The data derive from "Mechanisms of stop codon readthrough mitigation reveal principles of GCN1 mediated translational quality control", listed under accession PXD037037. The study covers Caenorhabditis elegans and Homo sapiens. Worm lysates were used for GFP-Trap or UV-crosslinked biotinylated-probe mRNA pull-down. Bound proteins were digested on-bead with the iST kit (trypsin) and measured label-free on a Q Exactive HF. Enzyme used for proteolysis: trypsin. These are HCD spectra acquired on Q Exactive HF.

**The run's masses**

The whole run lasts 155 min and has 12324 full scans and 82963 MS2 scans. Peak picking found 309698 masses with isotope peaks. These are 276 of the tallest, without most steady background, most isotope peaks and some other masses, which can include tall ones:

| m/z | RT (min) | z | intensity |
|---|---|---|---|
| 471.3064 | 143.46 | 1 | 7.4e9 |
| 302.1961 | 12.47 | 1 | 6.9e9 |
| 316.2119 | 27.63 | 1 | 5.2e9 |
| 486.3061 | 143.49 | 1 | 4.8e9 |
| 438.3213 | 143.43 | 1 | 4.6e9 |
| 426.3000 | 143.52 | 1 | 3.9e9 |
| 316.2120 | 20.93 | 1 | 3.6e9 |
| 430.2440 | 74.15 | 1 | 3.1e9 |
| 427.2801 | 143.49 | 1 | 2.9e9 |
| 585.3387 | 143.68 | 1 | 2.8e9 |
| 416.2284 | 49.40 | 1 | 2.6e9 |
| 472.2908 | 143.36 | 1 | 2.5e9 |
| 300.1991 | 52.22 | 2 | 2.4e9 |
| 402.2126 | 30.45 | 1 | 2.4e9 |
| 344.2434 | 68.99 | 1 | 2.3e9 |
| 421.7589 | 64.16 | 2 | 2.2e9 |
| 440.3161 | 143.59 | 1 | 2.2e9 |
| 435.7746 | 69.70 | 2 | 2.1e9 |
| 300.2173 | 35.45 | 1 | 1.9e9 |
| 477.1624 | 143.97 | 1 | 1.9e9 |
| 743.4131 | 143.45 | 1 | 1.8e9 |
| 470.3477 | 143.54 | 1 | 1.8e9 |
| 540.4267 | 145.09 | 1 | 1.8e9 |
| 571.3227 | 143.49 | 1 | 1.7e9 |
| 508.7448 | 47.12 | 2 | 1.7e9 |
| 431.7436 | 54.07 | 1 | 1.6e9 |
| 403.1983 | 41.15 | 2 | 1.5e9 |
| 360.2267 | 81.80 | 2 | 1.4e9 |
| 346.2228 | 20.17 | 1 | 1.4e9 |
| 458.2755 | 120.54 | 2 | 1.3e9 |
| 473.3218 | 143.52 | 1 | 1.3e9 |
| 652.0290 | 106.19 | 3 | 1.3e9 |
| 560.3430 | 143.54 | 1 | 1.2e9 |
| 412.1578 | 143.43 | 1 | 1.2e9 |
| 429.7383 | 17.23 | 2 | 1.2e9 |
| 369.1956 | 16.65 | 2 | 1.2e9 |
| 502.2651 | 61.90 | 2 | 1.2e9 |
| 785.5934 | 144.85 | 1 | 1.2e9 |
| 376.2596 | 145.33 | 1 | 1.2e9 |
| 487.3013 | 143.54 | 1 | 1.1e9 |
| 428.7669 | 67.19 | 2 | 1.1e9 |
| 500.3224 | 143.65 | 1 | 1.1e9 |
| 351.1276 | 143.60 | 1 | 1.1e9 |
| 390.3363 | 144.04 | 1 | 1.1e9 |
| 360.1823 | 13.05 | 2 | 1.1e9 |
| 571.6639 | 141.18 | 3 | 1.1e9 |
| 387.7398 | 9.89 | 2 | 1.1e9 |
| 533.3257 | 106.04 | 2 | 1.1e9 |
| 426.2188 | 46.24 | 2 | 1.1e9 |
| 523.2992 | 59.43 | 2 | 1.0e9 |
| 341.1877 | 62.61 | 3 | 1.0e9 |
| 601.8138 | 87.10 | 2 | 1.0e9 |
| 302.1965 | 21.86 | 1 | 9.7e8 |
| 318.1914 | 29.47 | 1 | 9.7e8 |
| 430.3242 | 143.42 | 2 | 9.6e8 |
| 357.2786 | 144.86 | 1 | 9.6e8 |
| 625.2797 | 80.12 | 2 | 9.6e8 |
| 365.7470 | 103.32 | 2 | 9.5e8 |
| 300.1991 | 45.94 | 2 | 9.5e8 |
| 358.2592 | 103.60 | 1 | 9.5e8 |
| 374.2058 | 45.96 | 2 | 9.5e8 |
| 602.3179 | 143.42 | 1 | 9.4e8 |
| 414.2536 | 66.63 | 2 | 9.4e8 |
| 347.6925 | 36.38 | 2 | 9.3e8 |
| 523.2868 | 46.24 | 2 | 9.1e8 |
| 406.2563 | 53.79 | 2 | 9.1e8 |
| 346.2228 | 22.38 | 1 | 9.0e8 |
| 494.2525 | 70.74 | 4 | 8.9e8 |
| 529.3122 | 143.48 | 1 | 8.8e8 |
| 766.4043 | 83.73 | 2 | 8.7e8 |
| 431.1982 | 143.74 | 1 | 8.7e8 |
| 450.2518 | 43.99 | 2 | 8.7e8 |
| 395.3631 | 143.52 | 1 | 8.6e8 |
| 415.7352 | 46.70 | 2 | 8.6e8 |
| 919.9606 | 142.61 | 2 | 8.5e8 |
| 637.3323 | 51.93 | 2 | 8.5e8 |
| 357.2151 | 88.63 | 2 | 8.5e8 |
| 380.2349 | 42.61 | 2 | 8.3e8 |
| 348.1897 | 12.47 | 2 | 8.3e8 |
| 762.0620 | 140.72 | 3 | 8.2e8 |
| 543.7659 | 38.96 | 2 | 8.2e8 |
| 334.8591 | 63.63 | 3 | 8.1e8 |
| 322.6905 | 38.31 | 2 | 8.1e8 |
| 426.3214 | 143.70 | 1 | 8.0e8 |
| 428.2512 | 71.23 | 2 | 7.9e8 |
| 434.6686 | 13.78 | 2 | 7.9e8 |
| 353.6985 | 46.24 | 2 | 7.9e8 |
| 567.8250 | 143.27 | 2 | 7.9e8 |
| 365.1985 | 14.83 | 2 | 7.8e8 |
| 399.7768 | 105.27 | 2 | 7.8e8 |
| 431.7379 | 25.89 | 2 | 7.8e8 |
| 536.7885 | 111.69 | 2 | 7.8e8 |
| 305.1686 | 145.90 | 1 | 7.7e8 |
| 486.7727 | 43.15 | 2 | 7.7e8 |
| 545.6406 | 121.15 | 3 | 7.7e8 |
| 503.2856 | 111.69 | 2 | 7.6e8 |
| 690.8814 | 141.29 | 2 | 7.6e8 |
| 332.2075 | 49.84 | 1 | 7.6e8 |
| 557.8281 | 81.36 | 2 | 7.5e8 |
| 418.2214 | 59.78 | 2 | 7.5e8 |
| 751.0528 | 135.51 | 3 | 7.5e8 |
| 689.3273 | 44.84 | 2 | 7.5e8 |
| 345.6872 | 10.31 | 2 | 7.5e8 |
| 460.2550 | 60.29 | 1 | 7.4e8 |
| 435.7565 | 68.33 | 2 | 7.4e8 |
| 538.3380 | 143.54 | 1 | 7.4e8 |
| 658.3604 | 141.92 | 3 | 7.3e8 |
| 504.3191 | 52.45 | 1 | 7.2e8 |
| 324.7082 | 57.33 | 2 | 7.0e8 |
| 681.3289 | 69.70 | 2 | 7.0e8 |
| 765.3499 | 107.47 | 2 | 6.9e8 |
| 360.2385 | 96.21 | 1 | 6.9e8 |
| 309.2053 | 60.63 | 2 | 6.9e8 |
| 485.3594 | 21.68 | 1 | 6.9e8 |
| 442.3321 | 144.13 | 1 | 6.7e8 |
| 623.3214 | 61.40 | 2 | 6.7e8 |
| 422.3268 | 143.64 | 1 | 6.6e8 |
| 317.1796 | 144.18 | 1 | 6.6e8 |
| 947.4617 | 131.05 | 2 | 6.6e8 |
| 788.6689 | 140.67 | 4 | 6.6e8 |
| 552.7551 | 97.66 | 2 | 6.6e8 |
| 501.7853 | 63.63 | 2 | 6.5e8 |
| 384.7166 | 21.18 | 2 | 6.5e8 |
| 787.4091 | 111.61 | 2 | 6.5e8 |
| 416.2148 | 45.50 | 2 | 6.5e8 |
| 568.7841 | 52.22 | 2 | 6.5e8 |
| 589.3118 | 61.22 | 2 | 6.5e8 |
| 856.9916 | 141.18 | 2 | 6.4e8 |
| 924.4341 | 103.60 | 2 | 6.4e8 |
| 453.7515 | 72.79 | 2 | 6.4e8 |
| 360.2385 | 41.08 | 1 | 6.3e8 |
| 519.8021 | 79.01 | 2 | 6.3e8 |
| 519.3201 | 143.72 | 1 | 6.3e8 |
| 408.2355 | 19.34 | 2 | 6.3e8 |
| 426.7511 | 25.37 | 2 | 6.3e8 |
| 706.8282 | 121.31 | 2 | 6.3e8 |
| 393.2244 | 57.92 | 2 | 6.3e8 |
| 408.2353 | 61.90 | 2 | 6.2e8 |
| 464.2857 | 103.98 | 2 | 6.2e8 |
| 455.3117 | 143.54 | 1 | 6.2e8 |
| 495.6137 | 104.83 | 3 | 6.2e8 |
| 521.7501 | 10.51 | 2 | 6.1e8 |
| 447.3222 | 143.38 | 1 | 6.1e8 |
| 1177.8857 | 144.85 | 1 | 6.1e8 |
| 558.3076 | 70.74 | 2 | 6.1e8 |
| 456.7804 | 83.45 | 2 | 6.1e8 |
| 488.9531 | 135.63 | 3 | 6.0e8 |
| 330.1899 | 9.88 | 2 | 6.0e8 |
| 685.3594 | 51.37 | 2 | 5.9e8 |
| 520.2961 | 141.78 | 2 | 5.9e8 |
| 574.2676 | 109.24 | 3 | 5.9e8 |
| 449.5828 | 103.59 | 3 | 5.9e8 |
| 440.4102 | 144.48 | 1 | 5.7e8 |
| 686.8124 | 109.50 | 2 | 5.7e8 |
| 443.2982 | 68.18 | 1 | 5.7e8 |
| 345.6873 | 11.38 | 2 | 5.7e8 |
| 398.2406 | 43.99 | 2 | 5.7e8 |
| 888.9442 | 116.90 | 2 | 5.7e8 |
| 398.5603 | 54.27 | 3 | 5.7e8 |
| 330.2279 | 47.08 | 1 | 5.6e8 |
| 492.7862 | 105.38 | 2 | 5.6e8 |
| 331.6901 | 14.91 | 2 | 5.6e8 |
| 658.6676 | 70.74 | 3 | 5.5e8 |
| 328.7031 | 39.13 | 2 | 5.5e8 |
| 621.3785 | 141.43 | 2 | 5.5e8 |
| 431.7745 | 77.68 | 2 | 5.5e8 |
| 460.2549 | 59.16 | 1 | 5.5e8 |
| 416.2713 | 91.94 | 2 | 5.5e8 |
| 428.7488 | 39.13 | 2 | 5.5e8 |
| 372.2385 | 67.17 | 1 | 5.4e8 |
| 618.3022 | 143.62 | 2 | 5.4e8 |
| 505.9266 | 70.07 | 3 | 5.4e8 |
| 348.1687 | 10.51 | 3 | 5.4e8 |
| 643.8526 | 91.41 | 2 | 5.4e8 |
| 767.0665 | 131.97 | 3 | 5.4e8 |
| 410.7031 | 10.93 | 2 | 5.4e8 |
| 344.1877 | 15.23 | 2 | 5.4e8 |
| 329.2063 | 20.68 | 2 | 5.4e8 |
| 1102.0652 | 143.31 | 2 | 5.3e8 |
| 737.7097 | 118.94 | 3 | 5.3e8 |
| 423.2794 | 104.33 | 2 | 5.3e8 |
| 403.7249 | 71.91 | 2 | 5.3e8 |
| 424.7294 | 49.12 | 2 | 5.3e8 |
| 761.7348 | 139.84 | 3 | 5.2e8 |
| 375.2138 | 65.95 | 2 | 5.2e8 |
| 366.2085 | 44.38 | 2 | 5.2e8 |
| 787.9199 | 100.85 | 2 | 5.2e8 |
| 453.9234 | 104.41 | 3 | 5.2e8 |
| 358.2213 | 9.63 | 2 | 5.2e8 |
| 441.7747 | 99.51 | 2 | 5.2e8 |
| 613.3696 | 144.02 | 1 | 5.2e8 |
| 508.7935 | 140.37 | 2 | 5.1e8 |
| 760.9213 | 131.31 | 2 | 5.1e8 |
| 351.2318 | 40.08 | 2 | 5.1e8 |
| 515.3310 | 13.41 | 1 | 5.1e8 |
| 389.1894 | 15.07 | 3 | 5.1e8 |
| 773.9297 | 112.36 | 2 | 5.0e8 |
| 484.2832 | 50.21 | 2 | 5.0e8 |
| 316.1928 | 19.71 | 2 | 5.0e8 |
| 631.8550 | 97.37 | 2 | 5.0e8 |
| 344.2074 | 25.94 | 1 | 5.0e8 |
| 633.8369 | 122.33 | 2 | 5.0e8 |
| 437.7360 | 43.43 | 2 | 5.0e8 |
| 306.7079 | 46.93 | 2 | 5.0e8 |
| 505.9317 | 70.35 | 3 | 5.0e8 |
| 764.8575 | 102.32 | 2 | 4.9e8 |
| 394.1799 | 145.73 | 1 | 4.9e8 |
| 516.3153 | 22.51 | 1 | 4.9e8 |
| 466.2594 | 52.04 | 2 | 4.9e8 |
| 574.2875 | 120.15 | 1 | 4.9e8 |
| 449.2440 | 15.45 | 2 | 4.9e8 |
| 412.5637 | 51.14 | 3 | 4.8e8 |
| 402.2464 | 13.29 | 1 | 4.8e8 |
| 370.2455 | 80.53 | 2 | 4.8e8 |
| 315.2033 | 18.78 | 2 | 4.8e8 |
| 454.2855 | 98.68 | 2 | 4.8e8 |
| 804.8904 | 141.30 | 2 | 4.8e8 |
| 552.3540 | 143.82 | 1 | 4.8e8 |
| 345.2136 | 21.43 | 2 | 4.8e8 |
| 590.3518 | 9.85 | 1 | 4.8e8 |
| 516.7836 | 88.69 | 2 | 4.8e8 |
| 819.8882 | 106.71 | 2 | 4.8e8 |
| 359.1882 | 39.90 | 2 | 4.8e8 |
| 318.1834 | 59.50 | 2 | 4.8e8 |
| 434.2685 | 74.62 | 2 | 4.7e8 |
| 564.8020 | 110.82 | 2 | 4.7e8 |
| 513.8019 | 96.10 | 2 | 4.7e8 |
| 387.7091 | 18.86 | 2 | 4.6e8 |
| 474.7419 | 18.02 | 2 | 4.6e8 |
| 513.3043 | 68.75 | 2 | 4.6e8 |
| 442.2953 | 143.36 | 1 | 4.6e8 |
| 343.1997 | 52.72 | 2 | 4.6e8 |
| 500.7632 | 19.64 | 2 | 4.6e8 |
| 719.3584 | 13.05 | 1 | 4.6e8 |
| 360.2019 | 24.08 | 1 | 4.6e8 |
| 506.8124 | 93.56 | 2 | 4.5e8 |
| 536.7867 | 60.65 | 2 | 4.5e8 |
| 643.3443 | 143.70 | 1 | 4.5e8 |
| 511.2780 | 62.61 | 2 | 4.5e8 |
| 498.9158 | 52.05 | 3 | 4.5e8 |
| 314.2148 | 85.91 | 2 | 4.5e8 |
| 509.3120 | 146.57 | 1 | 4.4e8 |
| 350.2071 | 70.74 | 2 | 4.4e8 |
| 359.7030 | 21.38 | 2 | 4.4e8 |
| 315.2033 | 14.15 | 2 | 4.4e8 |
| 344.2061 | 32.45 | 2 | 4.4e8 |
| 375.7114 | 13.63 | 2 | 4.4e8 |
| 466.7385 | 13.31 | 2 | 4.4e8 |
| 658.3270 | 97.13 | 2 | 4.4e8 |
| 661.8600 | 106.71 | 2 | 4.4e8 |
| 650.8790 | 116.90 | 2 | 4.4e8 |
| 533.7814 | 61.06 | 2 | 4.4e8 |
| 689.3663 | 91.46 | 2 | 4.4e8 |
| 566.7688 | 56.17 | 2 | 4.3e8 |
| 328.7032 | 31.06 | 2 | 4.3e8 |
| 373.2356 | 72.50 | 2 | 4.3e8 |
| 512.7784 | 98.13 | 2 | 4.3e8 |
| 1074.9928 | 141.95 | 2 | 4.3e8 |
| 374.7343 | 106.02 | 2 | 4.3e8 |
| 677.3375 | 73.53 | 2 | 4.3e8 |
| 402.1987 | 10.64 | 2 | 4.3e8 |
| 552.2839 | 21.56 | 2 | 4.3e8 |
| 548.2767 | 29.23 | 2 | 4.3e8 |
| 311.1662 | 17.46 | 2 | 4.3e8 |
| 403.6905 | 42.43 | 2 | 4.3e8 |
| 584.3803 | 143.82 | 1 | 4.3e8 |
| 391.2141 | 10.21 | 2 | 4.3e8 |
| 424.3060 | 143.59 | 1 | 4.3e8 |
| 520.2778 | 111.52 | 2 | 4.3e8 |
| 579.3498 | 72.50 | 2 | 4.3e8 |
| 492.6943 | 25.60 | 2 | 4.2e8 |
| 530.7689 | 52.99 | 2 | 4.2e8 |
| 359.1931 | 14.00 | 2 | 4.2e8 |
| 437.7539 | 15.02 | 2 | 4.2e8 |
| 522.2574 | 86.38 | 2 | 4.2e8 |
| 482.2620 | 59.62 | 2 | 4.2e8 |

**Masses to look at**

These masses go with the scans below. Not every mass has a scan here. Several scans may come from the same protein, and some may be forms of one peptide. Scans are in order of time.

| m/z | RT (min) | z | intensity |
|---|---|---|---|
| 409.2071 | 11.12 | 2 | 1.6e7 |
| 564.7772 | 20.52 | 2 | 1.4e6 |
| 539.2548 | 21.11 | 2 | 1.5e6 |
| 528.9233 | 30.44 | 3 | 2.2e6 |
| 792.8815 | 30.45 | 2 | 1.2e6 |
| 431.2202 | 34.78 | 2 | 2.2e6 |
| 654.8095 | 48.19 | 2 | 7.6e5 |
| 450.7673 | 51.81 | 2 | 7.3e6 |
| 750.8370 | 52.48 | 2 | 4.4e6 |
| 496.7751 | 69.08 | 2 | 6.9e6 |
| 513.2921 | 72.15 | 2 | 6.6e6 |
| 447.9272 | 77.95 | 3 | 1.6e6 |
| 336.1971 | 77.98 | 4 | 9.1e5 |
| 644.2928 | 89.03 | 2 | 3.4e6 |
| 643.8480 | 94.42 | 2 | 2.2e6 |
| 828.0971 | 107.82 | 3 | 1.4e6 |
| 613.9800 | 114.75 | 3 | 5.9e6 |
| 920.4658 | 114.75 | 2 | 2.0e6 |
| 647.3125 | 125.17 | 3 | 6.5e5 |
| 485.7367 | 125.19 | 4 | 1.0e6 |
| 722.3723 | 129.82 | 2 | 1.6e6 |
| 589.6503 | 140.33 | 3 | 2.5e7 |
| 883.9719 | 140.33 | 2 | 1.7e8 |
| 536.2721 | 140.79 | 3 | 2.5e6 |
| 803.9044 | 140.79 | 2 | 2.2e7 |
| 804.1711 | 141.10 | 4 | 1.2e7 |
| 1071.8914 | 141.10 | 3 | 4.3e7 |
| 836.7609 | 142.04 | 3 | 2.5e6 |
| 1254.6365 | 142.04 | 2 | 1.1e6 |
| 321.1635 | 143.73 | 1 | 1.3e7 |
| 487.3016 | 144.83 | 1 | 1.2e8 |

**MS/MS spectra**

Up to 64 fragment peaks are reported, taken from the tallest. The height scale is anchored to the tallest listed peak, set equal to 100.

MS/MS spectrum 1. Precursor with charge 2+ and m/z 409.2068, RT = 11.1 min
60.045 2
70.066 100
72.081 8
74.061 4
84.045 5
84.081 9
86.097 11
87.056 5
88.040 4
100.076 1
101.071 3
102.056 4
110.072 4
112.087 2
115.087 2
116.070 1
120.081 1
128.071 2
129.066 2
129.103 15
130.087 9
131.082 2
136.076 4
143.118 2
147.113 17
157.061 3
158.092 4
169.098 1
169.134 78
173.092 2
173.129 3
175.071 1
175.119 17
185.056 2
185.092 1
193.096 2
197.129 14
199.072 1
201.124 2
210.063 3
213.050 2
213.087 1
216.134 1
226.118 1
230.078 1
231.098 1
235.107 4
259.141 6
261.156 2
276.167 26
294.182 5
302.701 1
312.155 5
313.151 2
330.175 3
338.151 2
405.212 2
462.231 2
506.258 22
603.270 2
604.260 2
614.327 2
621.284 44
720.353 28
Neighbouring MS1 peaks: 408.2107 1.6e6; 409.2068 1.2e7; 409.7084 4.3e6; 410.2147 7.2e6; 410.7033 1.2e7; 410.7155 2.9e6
Fragment annotation:
175.119: y1
276.167: y2
405.212: y3
506.258: y4
621.284: y5
720.353: y6
197.129: b2
312.155: b3
158.092: y1-NH3
259.141: y2-NH3
603.270: y5-H2O
604.260: y5-NH3
169.134: a2
213.087: internal-TE-H2O
231.098: internal-TE
70.066: imm(P)
72.081: imm(V)
74.061: imm(T)
84.045: imm(E-H2O)
88.040: imm(D)
102.056: imm(E)
112.087: imm(R-NH3)
Rank 1: PVDTETR
Confidence: high, 99%
From: RRM domain-containing protein (CELE_H05C05.1, H2L0A8)

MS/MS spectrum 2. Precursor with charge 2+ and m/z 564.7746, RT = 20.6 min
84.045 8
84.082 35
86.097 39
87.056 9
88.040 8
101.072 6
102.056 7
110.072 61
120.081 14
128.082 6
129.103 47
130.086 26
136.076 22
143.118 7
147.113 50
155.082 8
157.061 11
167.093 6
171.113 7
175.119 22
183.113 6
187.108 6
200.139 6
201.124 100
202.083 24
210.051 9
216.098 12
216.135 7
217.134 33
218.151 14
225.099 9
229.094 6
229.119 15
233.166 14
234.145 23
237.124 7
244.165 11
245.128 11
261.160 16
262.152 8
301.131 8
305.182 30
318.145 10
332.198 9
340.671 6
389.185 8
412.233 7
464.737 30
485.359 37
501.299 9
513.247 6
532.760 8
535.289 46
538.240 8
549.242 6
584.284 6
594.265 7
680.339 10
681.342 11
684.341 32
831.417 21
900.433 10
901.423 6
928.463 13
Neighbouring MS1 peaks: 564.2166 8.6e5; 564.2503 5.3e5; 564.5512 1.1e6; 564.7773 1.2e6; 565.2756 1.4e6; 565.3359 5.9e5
Fragment annotation:
147.113: y1
218.151: y2
535.289: y5
900.433: y8
229.119: b2
594.265: b5
129.103: y1-H2O
130.086: y1-NH3
200.139: y2-H2O
88.040: a1
201.124: a2
318.145: internal-PGY
389.185: internal-PGYA
84.082: imm(K-NH3)
86.097: imm(L/I)
87.056: imm(N)
110.072: imm(H)
136.076: imm(Y)
Rank 1: DINNHPGYAK
Confidence: low, 50%
From: SWI/SNF chromatin remodeling complex subunit swsn-7 (swsn-7, Q09441), if the peptide is right

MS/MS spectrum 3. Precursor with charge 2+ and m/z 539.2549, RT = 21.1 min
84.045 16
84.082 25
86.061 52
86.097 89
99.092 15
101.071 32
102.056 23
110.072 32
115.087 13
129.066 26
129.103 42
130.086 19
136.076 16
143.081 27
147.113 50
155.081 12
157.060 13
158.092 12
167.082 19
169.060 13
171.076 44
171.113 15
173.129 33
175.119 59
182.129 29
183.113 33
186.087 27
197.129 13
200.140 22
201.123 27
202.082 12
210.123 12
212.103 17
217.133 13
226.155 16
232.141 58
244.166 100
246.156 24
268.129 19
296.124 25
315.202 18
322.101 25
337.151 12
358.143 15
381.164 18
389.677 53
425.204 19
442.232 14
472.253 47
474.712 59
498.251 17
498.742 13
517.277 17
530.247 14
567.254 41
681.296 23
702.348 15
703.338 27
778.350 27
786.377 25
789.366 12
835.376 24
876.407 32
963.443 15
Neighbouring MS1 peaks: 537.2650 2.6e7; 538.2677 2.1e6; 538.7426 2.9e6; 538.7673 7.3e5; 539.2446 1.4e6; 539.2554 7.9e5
Fragment annotation:
175.119: y1
517.277: y4
703.338: y6
158.092: y1-NH3
786.377: y7-CH4SO
210.123: b2-H2O
358.143: b3-NH3
101.071: a1
200.140: a2
530.247: parent-H2O²⁺
84.045: imm(E-H2O)
102.056: imm(E)
Rank 1: QVM[Oxidation]ADNVER
Confidence: fairly high, 90%
From: V-SNARE coiled-coil homology domain-containing protein (vamp-7, Q95XH1)

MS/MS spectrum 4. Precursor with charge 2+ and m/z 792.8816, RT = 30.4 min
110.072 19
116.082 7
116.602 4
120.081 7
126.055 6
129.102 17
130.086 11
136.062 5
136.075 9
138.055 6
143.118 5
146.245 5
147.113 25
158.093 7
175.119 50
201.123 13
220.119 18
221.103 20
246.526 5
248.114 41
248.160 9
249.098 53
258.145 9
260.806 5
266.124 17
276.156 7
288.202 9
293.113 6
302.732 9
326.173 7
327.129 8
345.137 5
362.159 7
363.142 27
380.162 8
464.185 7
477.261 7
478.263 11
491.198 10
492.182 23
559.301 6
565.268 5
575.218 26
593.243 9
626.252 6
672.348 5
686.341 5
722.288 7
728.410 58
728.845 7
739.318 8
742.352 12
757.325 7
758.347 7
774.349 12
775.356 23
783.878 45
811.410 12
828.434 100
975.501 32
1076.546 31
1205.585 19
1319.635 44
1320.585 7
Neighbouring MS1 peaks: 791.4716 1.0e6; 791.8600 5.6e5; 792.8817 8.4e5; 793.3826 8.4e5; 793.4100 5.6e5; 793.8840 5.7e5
Fragment annotation:
175.119: y1
559.301: y4
828.434: y7
975.501: y8
1076.546: y9
1205.585: y10
1319.635: y11
728.845: y12²⁺
266.124: b2
380.162: b3
757.325: b6
158.093: y1-NH3
811.410: y7-NH3
248.114: b2-H2O
249.098: b2-NH3
362.159: b3-H2O
363.142: b3-NH3
491.198: b4-H2O
492.182: b4-NH3
739.318: b6-H2O
783.878: parent-H2O²⁺
110.072: imm(H)
120.081: imm(F)
Rank 1: QHNETFPTAQQQR
Confidence: high, 99%
From: V-SNARE coiled-coil homology domain-containing protein (vamp-7, Q95XH1)

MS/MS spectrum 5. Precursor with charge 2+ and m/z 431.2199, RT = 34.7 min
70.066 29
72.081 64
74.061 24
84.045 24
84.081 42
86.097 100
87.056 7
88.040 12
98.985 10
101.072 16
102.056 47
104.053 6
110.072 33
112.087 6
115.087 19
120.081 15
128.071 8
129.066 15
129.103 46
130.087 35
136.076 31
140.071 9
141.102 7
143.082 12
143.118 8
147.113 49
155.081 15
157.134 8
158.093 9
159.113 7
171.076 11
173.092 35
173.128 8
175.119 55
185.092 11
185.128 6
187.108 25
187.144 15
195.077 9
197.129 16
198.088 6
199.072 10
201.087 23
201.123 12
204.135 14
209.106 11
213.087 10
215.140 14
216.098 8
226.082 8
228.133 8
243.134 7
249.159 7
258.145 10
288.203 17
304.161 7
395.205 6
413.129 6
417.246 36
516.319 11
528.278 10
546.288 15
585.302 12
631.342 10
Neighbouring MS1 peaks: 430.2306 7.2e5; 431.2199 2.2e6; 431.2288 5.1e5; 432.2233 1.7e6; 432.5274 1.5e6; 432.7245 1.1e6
Fragment annotation:
175.119: y1
304.161: y2
417.246: y3
546.288: y4
158.093: y1-NH3
528.278: y4-H2O
199.072: b2-H2O
102.056: a1
72.081: imm(V)
84.045: imm(E-H2O)
86.097: imm(L/I)
112.087: imm(R-NH3)
Rank 1: ESVELER
Confidence: medium, 75%
From: RRM domain-containing protein (CELE_H05C05.1, H2L0A8), if the peptide is right

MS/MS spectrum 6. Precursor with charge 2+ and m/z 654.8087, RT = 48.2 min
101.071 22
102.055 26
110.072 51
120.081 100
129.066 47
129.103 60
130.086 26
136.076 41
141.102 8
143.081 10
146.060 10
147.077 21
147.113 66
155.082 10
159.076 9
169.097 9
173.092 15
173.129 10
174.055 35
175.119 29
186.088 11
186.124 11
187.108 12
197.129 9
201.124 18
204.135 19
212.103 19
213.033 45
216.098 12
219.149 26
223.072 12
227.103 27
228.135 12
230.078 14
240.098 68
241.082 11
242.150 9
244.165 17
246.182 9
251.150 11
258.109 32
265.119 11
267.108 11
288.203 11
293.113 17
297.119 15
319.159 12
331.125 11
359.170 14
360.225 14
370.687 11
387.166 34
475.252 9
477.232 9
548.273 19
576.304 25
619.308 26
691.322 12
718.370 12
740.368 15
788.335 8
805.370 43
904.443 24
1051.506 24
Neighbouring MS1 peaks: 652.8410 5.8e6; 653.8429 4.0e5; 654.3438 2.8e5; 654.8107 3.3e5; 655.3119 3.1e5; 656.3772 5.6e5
Fragment annotation:
147.113: y1
246.182: y2
360.225: y3
475.252: y4
576.304: y5
691.322: y6
805.370: y7
904.443: y8
1051.506: y9
258.109: b2
129.103: y1-H2O
130.086: y1-NH3
240.098: b2-H2O
241.082: b2-NH3
387.166: b3-H2O
102.055: a1
331.125: internal-NDT
101.071: imm(Q)
120.081: imm(F)
Rank 1: EQFVNDTDNVK
Confidence: high, 99%
From: SWI/SNF chromatin remodeling complex subunit swsn-7 (swsn-7, Q09441)

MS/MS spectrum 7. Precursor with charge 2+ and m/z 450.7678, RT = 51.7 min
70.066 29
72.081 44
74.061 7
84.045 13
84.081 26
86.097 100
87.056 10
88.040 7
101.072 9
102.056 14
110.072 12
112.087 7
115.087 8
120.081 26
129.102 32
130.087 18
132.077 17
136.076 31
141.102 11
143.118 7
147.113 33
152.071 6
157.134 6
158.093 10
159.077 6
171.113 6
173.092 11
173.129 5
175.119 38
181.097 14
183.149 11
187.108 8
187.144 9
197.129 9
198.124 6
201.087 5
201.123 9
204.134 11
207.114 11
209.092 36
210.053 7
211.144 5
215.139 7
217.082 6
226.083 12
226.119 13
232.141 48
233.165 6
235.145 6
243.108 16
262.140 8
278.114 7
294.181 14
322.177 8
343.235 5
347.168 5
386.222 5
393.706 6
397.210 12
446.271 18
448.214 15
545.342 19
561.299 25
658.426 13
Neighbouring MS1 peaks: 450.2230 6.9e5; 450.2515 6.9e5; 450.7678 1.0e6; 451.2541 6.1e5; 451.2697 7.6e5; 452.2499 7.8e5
Fragment annotation:
175.119: y1
446.271: y4
545.342: y5
658.426: y6
243.108: b2
158.093: y1-NH3
226.083: b2-NH3
87.056: a1
72.081: imm(V)
74.061: imm(T)
84.045: imm(Q-NH3)
86.097: imm(L/I)
101.072: imm(Q)
112.087: imm(R-NH3)
Rank 1: NQLVGTIR
Confidence: fairly high, 95%
From: PUM-HD domain-containing protein (puf-9, Q23191)

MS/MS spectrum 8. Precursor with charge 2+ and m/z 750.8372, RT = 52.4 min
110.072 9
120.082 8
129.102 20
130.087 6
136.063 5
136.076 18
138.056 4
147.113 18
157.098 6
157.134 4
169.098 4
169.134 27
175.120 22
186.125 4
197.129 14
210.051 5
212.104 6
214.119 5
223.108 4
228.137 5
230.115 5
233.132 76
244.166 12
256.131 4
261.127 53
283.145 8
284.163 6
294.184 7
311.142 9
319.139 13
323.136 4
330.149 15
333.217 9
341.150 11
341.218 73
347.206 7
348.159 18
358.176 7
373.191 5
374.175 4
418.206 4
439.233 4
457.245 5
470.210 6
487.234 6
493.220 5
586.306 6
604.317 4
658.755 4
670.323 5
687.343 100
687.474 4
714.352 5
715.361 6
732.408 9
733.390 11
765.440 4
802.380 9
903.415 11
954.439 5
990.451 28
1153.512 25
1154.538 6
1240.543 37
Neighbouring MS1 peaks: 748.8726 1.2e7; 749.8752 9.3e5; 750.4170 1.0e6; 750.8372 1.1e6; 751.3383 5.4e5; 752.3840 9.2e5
Fragment annotation:
175.120: y1
347.206: y3
687.343: y6
903.415: y8
990.451: y9
1153.512: y10
1240.543: y11
261.127: b2
348.159: b3
670.323: y6-NH3
197.129: b2-CH4SO
284.163: b3-CH4SO
330.149: b3-H2O
233.132: a2
212.104: internal-PN
136.076: imm(Y)
Rank 1: M[Oxidation]LSYSTDPNEATR
Confidence: high, 99%
From: Mitochondrial import receptor subunit tomm-70 (tomm-70, Q02335)

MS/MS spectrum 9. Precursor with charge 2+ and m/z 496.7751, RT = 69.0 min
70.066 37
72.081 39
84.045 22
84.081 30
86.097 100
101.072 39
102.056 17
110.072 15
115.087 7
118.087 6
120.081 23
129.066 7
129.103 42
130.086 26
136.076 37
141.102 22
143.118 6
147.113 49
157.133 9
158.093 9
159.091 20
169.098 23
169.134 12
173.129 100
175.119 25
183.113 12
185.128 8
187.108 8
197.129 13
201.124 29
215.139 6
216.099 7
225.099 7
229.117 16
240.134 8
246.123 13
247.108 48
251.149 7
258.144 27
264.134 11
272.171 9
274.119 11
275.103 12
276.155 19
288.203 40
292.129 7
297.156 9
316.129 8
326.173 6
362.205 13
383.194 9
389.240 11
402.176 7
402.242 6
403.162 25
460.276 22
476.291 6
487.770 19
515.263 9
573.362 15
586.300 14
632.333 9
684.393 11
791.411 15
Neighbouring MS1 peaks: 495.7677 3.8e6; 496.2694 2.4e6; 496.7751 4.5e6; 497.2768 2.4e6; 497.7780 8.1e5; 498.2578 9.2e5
Fragment annotation:
147.113: y1
276.155: y2
389.240: y3
460.276: y4
573.362: y5
292.129: b2
129.103: y1-H2O
130.086: y1-NH3
258.144: y2-H2O
684.393: y6-NH3
274.119: b2-H2O
275.103: b2-NH3
402.176: b3-H2O
403.162: b3-NH3
515.263: b4-H2O
586.300: b5-H2O
101.072: a1
264.134: a2
487.770: parent-H2O²⁺
84.045: imm(E-H2O)
84.081: imm(K-NH3)
86.097: imm(L/I)
102.056: imm(E)
136.076: imm(Y)
Rank 1: QYQLALEK
Confidence: high, 99%
From: Mitochondrial import receptor subunit tomm-70 (tomm-70, Q02335)

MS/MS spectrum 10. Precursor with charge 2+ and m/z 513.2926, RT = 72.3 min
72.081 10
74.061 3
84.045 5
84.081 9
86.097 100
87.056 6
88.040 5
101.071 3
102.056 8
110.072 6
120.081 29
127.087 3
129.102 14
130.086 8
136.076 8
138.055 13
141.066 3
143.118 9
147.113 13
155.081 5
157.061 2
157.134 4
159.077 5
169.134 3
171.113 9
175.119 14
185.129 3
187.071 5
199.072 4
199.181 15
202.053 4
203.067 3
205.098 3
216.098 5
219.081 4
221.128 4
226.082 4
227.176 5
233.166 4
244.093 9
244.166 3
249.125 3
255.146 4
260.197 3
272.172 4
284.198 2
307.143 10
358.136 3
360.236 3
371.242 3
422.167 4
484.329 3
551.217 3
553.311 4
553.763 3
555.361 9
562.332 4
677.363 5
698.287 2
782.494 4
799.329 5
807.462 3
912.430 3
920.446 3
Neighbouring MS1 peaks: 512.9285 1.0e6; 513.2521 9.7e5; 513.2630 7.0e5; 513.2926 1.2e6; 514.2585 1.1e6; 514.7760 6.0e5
Fragment annotation:
175.119: y1
272.172: y2
371.242: y3
484.329: y4
555.361: y5
782.494: y7
244.093: b2
358.136: b3
255.146: y2-NH3
226.082: b2-H2O
87.056: a1
216.098: a2
284.198: internal-AIV
72.081: imm(V)
84.045: imm(E-H2O)
86.097: imm(L/I)
102.056: imm(E)
Rank 1: NENIAIVPR
Confidence: high, 99%
From: GH18 domain-containing protein (chil-10, Q18607)

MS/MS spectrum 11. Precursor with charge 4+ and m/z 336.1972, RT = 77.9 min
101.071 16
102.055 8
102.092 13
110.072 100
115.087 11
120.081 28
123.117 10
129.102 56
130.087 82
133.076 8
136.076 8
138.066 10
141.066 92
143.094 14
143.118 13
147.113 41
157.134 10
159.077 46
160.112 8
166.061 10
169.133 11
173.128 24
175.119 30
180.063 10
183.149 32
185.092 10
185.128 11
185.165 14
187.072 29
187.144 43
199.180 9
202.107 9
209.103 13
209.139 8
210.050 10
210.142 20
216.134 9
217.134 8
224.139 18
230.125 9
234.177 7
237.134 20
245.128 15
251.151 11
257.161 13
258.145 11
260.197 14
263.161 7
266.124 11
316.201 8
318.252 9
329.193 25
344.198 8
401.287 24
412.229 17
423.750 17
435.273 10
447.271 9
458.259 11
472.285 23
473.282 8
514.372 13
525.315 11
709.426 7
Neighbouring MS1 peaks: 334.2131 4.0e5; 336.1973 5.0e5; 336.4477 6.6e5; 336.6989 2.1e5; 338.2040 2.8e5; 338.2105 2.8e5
Fragment annotation:
147.113: y1
412.229: y3
525.315: y4
263.161: y4²⁺
709.426: y6
423.750: y7²⁺
473.282: y8²⁺
187.072: b2
129.102: y1-H2O
130.087: y1-NH3
257.161: y2-H2O
258.145: y2-NH3
159.077: a2
435.273: internal-HALL
447.271: internal-PIVH
101.071: imm(Q)
110.072: imm(H)
Rank 1: ADPIVHALLHQK
Confidence: high, 99%
From: Cullin-5 (cul-5, Q23639)

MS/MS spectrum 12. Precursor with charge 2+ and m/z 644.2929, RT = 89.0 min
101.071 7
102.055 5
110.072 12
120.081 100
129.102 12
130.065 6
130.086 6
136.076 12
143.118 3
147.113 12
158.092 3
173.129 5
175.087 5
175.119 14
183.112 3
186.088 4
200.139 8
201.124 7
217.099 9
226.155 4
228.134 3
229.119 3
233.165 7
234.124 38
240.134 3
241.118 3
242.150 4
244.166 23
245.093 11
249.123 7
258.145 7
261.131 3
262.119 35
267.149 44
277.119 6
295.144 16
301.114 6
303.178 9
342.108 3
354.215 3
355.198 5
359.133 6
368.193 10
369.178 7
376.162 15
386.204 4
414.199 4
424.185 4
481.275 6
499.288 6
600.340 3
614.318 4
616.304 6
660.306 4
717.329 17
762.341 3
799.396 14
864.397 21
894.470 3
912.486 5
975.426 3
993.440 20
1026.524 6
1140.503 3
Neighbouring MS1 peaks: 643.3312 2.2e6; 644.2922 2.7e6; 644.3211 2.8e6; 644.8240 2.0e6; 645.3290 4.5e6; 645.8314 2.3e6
Fragment annotation:
175.119: y1
303.178: y2
660.306: y5
717.329: y6
864.397: y7
993.440: y8
1140.503: y9
295.144: b2
424.185: b3
158.092: y1-NH3
975.426: y8-H2O
267.149: a2
101.071: imm(Q)
102.055: imm(E)
120.081: imm(F)
Rank 1: FFEFGNNEQR
Confidence: high, 99%
From: PUM-HD domain-containing protein (puf-9, Q23191)

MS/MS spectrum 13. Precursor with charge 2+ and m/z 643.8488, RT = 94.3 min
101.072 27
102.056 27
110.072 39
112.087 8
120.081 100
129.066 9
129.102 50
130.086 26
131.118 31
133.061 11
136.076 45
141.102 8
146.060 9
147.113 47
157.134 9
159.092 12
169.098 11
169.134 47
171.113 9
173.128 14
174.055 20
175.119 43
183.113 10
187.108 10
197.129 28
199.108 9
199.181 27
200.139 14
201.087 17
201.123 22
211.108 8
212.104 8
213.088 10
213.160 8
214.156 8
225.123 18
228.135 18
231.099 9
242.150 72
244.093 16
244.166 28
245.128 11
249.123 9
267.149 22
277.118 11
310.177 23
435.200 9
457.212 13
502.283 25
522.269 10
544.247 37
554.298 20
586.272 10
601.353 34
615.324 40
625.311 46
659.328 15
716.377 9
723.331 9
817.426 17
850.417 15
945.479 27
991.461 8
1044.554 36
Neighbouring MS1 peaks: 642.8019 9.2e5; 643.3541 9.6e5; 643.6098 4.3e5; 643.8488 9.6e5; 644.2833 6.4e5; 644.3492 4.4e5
Fragment annotation:
175.119: y1
502.283: y4
601.353: y5
716.377: y6
817.426: y7
945.479: y8
1044.554: y9
242.150: b2
225.123: b2-NH3
214.156: a2
101.072: imm(Q)
112.087: imm(R-NH3)
Rank 1: IQVQTDVPVMR with an M+1 precursor
Confidence: fairly high, 90%
From: Hyccin (CELE_D1069.3, Q6A586)

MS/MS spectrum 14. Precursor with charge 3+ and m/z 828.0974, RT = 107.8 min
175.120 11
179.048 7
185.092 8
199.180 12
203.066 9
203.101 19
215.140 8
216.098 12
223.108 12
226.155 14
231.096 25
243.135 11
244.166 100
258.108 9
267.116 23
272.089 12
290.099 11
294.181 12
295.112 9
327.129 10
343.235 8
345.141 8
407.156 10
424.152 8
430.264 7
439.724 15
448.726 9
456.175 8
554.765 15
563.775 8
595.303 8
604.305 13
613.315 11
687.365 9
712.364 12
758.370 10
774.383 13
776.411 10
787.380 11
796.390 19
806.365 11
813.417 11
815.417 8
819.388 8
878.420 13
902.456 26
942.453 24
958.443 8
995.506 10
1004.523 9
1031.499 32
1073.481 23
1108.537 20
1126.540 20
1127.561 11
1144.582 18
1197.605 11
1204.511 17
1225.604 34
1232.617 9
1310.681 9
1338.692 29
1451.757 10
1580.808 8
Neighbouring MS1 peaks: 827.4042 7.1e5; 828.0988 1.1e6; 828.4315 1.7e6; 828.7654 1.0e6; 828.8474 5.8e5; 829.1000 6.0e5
Fragment annotation:
244.166: y2
343.235: y3
430.264: y4
687.365: y6
815.417: y7
902.456: y8
1031.499: y9
1144.582: y10
231.096: b2
813.417: b7
942.453: b8
1126.540: b10
563.775: b10²⁺
1225.604: b11
613.315: b11²⁺
1338.692: b12
1451.757: b13
1580.808: b14
226.155: y2-H2O
1127.561: y10-NH3
796.390: b7-NH3
1108.537: b10-H2O
554.765: b10-H2O²⁺
604.305: b11-H2O²⁺
203.101: a2
1197.605: a11
185.092: internal-PS
215.140: internal-IE-CO
216.098: internal-SQ
243.135: internal-IE
258.108: internal-QE
327.129: internal-ESQ-H2O
345.141: internal-ESQ
712.364: internal-PIRTDE
Rank 1: TEPIRTDEPSVLIESQEQSVPK
Confidence: high, 99%
From: SWI/SNF chromatin remodeling complex subunit swsn-7 (swsn-7, Q09441)

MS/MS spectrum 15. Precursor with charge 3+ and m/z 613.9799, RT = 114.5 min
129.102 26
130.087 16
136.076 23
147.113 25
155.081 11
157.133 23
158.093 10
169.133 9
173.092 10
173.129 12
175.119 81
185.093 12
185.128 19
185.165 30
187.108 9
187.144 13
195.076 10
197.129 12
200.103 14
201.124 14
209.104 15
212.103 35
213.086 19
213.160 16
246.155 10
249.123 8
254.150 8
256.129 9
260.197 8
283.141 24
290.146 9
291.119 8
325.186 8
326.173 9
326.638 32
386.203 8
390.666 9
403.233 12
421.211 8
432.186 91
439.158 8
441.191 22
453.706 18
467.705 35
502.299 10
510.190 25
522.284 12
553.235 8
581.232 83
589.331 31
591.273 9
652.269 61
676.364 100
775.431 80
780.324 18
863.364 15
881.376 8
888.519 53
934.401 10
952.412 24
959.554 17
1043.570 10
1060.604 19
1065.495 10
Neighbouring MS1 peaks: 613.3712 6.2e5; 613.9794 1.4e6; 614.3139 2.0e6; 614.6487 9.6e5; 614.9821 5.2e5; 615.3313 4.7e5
Fragment annotation:
175.119: y1
290.146: y2
403.233: y3
502.299: y4
589.331: y5
676.364: y6
775.431: y7
888.519: y8
959.554: y9
1060.604: y10
209.104: b2
439.158: b4
510.190: b5
581.232: b6
291.119: b6²⁺
652.269: b7
326.638: b7²⁺
780.324: b8
390.666: b8²⁺
881.376: b9
441.191: b9²⁺
952.412: b10
1065.495: b11
158.093: y1-NH3
386.203: y3-NH3
1043.570: y10-NH3
863.364: b9-H2O
432.186: b9-H2O²⁺
934.401: b10-H2O
467.705: b10-H2O²⁺
553.235: a6
155.081: internal-TA-H2O
157.133: internal-AL-CO
173.092: internal-TA
185.128: internal-AL
185.165: internal-LV-CO
187.108: internal-VS
200.103: internal-AQ
213.160: internal-LV
Rank 1: HADDAAAQTALVSSVLDR
Confidence: high, 99%
From: Probable 3-hydroxyacyl-CoA dehydrogenase B0272.3 (B0272.3, P41938)

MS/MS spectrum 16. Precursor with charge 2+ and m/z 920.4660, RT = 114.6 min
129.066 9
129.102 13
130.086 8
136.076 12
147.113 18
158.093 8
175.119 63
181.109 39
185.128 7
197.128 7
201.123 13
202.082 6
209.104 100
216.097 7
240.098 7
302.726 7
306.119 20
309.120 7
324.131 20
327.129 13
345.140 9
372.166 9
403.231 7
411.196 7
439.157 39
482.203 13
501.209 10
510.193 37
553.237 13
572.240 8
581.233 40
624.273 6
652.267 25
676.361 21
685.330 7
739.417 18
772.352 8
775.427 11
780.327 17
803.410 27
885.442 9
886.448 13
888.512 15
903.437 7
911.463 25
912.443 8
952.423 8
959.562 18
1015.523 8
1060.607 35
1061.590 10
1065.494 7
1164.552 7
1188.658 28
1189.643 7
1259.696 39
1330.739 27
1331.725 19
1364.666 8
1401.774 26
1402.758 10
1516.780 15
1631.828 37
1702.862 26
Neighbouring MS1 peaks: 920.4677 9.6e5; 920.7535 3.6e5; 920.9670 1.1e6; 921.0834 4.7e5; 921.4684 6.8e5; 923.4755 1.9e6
The same neutral mass as scan 15, at another charge and at about the same time. Shared peaks include scan 15's b11, y1, y3, y6, y7, y8, y9 and y10.
Fragment annotation:
175.119: y1
403.231: y3
676.361: y6
775.427: y7
888.512: y8
959.562: y9
1060.607: y10
1188.658: y11
1259.696: y12
1330.739: y13
1401.774: y14
1516.780: y15
1631.828: y16
1702.862: y17
209.104: b2
324.131: b3
439.157: b4
510.193: b5
581.233: b6
652.267: b7
780.327: b8
952.423: b10
1065.494: b11
1164.552: b12
158.093: y1-NH3
306.119: b3-H2O
181.109: a2
482.203: a5
553.237: a6
624.273: a7
911.463: parent-H2O²⁺
185.128: internal-AL
Rank 1: HADDAAAQTALVSSVLDR
Confidence: high, 99%
From: Probable 3-hydroxyacyl-CoA dehydrogenase B0272.3 (B0272.3, P41938)

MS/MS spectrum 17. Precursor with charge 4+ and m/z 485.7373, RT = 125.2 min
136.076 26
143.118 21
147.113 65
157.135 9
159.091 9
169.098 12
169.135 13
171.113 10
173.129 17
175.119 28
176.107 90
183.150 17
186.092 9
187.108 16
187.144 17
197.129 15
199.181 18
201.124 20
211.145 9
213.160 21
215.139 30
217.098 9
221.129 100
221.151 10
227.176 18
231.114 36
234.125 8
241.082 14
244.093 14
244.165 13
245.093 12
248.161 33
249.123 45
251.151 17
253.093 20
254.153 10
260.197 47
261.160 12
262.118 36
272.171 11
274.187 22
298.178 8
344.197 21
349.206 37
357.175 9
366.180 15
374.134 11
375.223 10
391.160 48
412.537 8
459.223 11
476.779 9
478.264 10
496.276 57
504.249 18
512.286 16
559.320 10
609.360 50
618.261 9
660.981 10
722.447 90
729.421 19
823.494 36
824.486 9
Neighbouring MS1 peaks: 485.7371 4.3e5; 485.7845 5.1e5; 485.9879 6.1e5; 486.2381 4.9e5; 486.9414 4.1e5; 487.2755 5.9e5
Fragment annotation:
147.113: y1
260.197: y2
375.223: y3
512.286: y4
262.118: b2
391.160: b3
504.249: b4
245.093: b2-NH3
374.134: b3-NH3
618.261: b5-NH3
234.125: a2
Rank 1: FNELMEEGIDHLHDLK
Confidence: fairly high, 90%
From: Hyccin (CELE_D1069.3, Q6A586)
Probable co-eluting peptide: FTLIFTTK (2+, m/z 485.79): y2 248.161, b2 249.123, y3 349.206, y4 496.276, y5 609.360, y6 722.447, y7 823.494

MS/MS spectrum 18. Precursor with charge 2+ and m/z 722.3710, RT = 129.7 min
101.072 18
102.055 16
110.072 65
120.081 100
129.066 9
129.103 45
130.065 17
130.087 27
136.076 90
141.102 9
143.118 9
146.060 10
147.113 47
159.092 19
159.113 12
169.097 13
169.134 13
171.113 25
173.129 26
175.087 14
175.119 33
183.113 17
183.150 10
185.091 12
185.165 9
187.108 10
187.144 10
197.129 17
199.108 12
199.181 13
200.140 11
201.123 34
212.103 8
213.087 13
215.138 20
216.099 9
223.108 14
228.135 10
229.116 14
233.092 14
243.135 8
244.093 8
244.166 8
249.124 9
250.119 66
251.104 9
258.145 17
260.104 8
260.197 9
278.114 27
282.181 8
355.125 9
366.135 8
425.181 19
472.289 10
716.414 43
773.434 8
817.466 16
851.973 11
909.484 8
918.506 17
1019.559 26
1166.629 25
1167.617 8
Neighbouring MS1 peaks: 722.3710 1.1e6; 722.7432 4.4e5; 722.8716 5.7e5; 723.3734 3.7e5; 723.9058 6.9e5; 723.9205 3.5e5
Fragment annotation:
175.119: y1
472.289: y4
716.414: y6
817.466: y7
918.506: y8
1019.559: y9
1166.629: y10
278.114: b2
425.181: b3
260.104: b2-H2O
250.119: a2
120.081: imm(F)
136.076: imm(Y)
Rank 1: NYFTTTPFPISR
Confidence: high, 99%
From: PUM-HD domain-containing protein (puf-9, Q23191)

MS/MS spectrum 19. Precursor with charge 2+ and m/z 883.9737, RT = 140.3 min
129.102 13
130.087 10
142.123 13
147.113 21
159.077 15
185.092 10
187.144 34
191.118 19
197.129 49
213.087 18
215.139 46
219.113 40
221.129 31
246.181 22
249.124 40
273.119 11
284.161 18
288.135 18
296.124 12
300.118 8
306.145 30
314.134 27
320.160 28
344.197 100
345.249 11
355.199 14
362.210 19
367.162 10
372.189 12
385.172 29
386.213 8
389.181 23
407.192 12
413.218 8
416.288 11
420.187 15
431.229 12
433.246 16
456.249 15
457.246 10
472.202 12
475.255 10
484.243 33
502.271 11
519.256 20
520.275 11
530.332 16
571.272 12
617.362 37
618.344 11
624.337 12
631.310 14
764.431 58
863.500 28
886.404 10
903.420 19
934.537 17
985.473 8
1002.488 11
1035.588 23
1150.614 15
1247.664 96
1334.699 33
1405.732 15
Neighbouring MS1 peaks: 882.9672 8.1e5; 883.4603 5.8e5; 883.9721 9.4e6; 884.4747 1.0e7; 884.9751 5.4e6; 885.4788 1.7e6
Fragment annotation:
147.113: y1
246.181: y2
345.249: y3
416.288: y4
530.332: y5
617.362: y6
764.431: y7
863.500: y8
934.537: y9
1035.588: y10
1150.614: y11
1247.664: y12
624.337: y12²⁺
1334.699: y13
1405.732: y14
215.139: b2
362.210: b3
433.246: b4
520.275: b5
129.102: y1-H2O
130.087: y1-NH3
197.129: b2-H2O
344.197: b3-H2O
502.271: b5-H2O
187.144: a2
159.077: internal-AS
185.092: internal-SP
191.118: internal-FA-CO
213.087: internal-PD
219.113: internal-FA
221.129: internal-TF-CO
249.124: internal-TF
273.119: internal-SNA
288.135: internal-FAS-H2O
296.124: internal-PDT-H2O
300.118: internal-SPD
306.145: internal-FAS
314.134: internal-PDT
320.160: internal-TFA
372.189: internal-SNAV
385.172: internal-PDTA
407.192: internal-TFAS
420.187: internal-FSNA
484.243: internal-PDTAV
631.310: internal-PDTAVF
Rank 1: LTFASPDTAVFSNAVVK
Confidence: high, 99%
From: ATP synthase subunit delta, mitochondrial (F58F12.1, Q09544)

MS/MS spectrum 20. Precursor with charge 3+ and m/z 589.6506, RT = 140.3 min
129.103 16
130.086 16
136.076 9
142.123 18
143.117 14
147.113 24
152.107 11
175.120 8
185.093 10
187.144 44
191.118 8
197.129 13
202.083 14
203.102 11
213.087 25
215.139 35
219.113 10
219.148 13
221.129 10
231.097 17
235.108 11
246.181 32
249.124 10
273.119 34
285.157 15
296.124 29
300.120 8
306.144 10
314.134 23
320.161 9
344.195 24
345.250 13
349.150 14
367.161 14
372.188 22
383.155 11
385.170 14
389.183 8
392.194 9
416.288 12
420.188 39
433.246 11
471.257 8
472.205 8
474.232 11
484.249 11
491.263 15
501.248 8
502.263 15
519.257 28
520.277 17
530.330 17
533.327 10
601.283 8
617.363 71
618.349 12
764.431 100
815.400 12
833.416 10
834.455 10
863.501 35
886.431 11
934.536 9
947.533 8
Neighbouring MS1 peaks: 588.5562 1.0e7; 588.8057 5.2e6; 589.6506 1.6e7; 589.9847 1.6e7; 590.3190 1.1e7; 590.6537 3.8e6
Same neutral mass as scan 19, in a different charge state and at about the same time. Shared peaks include scan 19's y2, y3, y4, y5, y6, y7, y8 and y9.
Fragment annotation:
147.113: y1
246.181: y2
345.250: y3
416.288: y4
530.330: y5
617.363: y6
764.431: y7
863.501: y8
934.536: y9
215.139: b2
433.246: b4
520.277: b5
129.103: y1-H2O
130.086: y1-NH3
197.129: b2-H2O
344.195: b3-H2O
502.263: b5-H2O
815.400: b8-H2O
886.431: b9-H2O
187.144: a2
185.093: internal-SP
191.118: internal-FA-CO
202.083: internal-SN
213.087: internal-PD
219.113: internal-FA
221.129: internal-TF-CO
235.108: internal-FS
249.124: internal-TF
273.119: internal-SNA
285.157: internal-NAV
296.124: internal-PDT-H2O
300.120: internal-SPD
306.144: internal-FAS
314.134: internal-PDT
320.161: internal-TFA
349.150: internal-FSN
372.188: internal-SNAV
385.170: internal-PDTA
420.188: internal-FSNA
Rank 1: LTFASPDTAVFSNAVVK
Confidence: high, 99%
From: ATP synthase subunit delta, mitochondrial (F58F12.1, Q09544)

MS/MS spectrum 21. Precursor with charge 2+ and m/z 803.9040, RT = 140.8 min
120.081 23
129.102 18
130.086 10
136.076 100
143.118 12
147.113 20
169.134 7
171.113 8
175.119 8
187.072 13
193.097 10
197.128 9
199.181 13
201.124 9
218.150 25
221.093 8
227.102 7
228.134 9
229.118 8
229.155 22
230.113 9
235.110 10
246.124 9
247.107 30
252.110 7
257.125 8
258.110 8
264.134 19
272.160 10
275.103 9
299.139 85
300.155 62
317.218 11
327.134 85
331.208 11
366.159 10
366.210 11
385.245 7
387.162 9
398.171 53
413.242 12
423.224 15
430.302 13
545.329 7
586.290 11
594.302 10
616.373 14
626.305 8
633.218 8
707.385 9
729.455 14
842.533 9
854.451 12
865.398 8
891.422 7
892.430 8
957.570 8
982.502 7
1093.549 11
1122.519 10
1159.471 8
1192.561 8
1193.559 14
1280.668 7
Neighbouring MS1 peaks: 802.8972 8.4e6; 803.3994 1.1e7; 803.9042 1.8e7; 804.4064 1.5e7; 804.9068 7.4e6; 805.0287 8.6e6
Fragment annotation:
147.113: y1
218.150: y2
317.218: y3
430.302: y4
545.329: y5
616.373: y6
729.455: y7
842.533: y8
957.570: y9
129.102: y1-H2O
130.086: y1-NH3
201.124: y2-NH3
275.103: b2-NH3
633.218: b5-NH3
264.134: a2
300.155: internal-IAD
413.242: internal-DIIA
136.076: imm(Y)
Rank 1: QYDNEDIIADLVAK
Confidence: high, 99%
From: T-complex protein 1 subunit theta (cct-8, Q9N358)

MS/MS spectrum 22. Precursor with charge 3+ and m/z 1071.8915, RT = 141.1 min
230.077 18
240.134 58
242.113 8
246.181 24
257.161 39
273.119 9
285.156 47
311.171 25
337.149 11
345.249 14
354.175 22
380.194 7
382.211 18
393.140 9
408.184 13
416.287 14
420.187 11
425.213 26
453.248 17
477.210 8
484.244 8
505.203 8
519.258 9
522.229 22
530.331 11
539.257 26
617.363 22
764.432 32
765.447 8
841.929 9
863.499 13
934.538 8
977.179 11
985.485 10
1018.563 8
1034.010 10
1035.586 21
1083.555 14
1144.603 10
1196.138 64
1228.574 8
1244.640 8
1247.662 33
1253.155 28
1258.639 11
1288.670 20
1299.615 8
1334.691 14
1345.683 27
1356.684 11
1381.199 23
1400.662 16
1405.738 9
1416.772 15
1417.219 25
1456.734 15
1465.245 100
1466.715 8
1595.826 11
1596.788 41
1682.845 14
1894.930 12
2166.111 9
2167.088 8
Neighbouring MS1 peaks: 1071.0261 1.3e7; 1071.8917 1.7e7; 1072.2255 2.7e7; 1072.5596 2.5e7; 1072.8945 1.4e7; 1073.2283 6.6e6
Against scan 19, the neutral mass is about 1446.72 Da heavier. Recurring here: that scan's y6, y7, y8, y9, y10, y12, y13 and y14.
Fragment annotation:
246.181: y2
345.249: y3
416.287: y4
530.331: y5
617.363: y6
764.432: y7
863.499: y8
934.538: y9
1035.586: y10
1247.662: y12
1334.691: y13
1405.738: y14
1018.563: y19²⁺
1196.138: y22²⁺
1253.155: y23²⁺
1288.670: y24²⁺
1345.683: y25²⁺
1381.199: y26²⁺
1465.245: y28²⁺
285.156: b4
382.211: b5
453.248: b6
1244.640: y23-NH3²⁺
1456.734: y28-NH3²⁺
257.161: a4
240.134: internal-AAP
273.119: internal-SNA
311.171: internal-AAAP
354.175: internal-PAAN
420.187: internal-FSNA
425.213: internal-PAANA
484.244: internal-PDTAV
539.257: internal-PAANAN
Rank 1: AAAAPAANANPEELRLTFASPDTAVFSNAVVK
Confidence: high, 99%
From: ATP synthase subunit delta, mitochondrial (F58F12.1, Q09544)

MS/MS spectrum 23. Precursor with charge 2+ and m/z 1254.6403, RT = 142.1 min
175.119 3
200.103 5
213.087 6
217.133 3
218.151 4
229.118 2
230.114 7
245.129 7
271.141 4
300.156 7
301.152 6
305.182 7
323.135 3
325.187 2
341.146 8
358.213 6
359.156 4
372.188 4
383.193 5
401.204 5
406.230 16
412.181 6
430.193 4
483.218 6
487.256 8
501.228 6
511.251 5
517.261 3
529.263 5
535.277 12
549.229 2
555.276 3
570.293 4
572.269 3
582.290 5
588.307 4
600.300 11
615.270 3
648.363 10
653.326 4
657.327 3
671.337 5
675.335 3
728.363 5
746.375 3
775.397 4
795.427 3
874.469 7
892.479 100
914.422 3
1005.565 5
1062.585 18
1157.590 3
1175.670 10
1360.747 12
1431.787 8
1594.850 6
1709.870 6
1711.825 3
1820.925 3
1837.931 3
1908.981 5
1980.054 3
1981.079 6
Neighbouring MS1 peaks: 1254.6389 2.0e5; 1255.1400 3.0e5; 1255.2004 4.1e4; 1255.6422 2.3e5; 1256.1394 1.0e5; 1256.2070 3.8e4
Fragment annotation:
218.151: y2
305.182: y3
406.230: y4
535.277: y5
648.363: y6
795.427: y7
892.479: y8
1005.565: y9
1062.585: y10
1175.670: y11
1360.747: y13
1431.787: y14
1594.850: y15
1709.870: y16
1837.931: y17
1908.981: y18
300.156: b3
401.204: b4
529.263: b5
600.300: b6
671.337: b7
914.422: b9
517.261: y5-H2O
874.469: y8-H2O
1820.925: y17-NH3
383.193: b4-H2O
511.251: b5-H2O
582.290: b6-H2O
653.326: b7-H2O
200.103: internal-QA
217.133: internal-PF-CO
229.118: internal-VE
230.114: internal-TQ
245.129: internal-PF
271.141: internal-QAA
301.152: internal-TQA
341.146: internal-ETQ-H2O
358.213: internal-IPF
359.156: internal-ETQ
372.188: internal-TQAA
430.193: internal-ETQA
487.256: internal-PFLE
588.307: internal-PFLET
675.335: internal-PFLETS
Rank 1: AVETQAAQDYAGQLGIPFLETSAK
Confidence: high, 99%
From: RAB family (rab-1, Q9UAQ6)

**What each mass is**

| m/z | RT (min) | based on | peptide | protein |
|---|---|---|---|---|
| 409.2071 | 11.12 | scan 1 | PVDTETR | RRM domain-containing protein (H2L0A8) |
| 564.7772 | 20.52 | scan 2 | DINNHPGYAK (uncertain) | swsn-7, if the peptide is right |
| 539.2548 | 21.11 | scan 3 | QVM[Oxidation]ADNVER | vamp-7 |
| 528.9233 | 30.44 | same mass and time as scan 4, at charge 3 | QHNETFPTAQQQR | vamp-7 |
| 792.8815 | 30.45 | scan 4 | QHNETFPTAQQQR | vamp-7 |
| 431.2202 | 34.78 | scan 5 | ESVELER (uncertain) | RRM domain-containing protein (H2L0A8), if the peptide is right |
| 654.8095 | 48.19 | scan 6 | EQFVNDTDNVK | swsn-7 |
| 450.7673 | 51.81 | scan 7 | NQLVGTIR | puf-9 |
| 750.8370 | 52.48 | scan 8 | M[Oxidation]LSYSTDPNEATR | tomm-70 |
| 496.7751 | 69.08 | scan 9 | QYQLALEK | tomm-70 |
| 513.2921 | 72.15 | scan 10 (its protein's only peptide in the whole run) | NENIAIVPR | chil-10 (rests on one peptide) |
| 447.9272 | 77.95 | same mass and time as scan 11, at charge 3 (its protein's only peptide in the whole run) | ADPIVHALLHQK | cul-5 (rests on one peptide) |
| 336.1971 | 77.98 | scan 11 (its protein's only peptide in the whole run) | ADPIVHALLHQK | cul-5 (rests on one peptide) |
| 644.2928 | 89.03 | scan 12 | FFEFGNNEQR | puf-9 |
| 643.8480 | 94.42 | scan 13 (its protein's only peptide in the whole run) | IQVQTDVPVMR with an M+1 precursor | Hyccin (Q6A586) (rests on one peptide) |
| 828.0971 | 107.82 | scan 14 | TEPIRTDEPSVLIESQEQSVPK | swsn-7 |
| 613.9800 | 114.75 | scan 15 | HADDAAAQTALVSSVLDR | B0272.3 |
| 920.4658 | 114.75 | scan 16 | HADDAAAQTALVSSVLDR | B0272.3 |
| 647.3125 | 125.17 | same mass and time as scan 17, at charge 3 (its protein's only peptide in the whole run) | FNELMEEGIDHLHDLK | Hyccin (Q6A586) (rests on one peptide) |
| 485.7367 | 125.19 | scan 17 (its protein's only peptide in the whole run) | FNELMEEGIDHLHDLK | Hyccin (Q6A586) (rests on one peptide) |
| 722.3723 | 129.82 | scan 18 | NYFTTTPFPISR | puf-9 |
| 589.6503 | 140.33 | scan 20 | LTFASPDTAVFSNAVVK | F58F12.1 |
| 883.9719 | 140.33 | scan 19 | LTFASPDTAVFSNAVVK | F58F12.1 |
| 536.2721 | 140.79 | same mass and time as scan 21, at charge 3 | QYDNEDIIADLVAK | cct-8 |
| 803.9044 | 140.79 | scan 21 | QYDNEDIIADLVAK | cct-8 |
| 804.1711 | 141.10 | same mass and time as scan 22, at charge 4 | AAAAPAANANPEELRLTFASPDTAVFSNAVVK | F58F12.1 |
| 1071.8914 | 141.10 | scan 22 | AAAAPAANANPEELRLTFASPDTAVFSNAVVK | F58F12.1 |
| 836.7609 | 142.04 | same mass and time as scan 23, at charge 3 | AVETQAAQDYAGQLGIPFLETSAK | rab-1 |
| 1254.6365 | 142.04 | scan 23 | AVETQAAQDYAGQLGIPFLETSAK | rab-1 |
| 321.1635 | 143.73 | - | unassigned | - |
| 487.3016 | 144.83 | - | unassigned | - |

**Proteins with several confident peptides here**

- Scans 3 and 4: 2 peptides of V-SNARE coiled-coil homology domain-containing protein (vamp-7, Q95XH1). These scans cover residues 159-171 and 184-192 of its 261 residues.
- Scans 6 and 14: 2 peptides of SWI/SNF chromatin remodeling complex subunit swsn-7 (swsn-7, Q09441). These scans cover residues 748-769 and 833-843 of its 1244 residues. Scan 2 may belong here too.
- Scans 7, 12 and 18: 3 peptides of PUM-HD domain-containing protein (puf-9, Q23191). These scans cover residues 71-82 and 399-416 of its 703 residues.
- Scans 8 and 9: 2 peptides of Mitochondrial import receptor subunit tomm-70 (tomm-70, Q02335). These scans cover residues 224-231 and 260-272 of its 569 residues.
- Scans 13 and 17: 2 peptides of Hyccin (CELE_D1069.3, Q6A586). These scans cover residues 152-162 and 371-386 of its 509 residues.
- Scans 19, 20 and 22: 2 peptides of ATP synthase subunit delta, mitochondrial (F58F12.1, Q09544). These scans cover residues 18-49 of its 163 residues.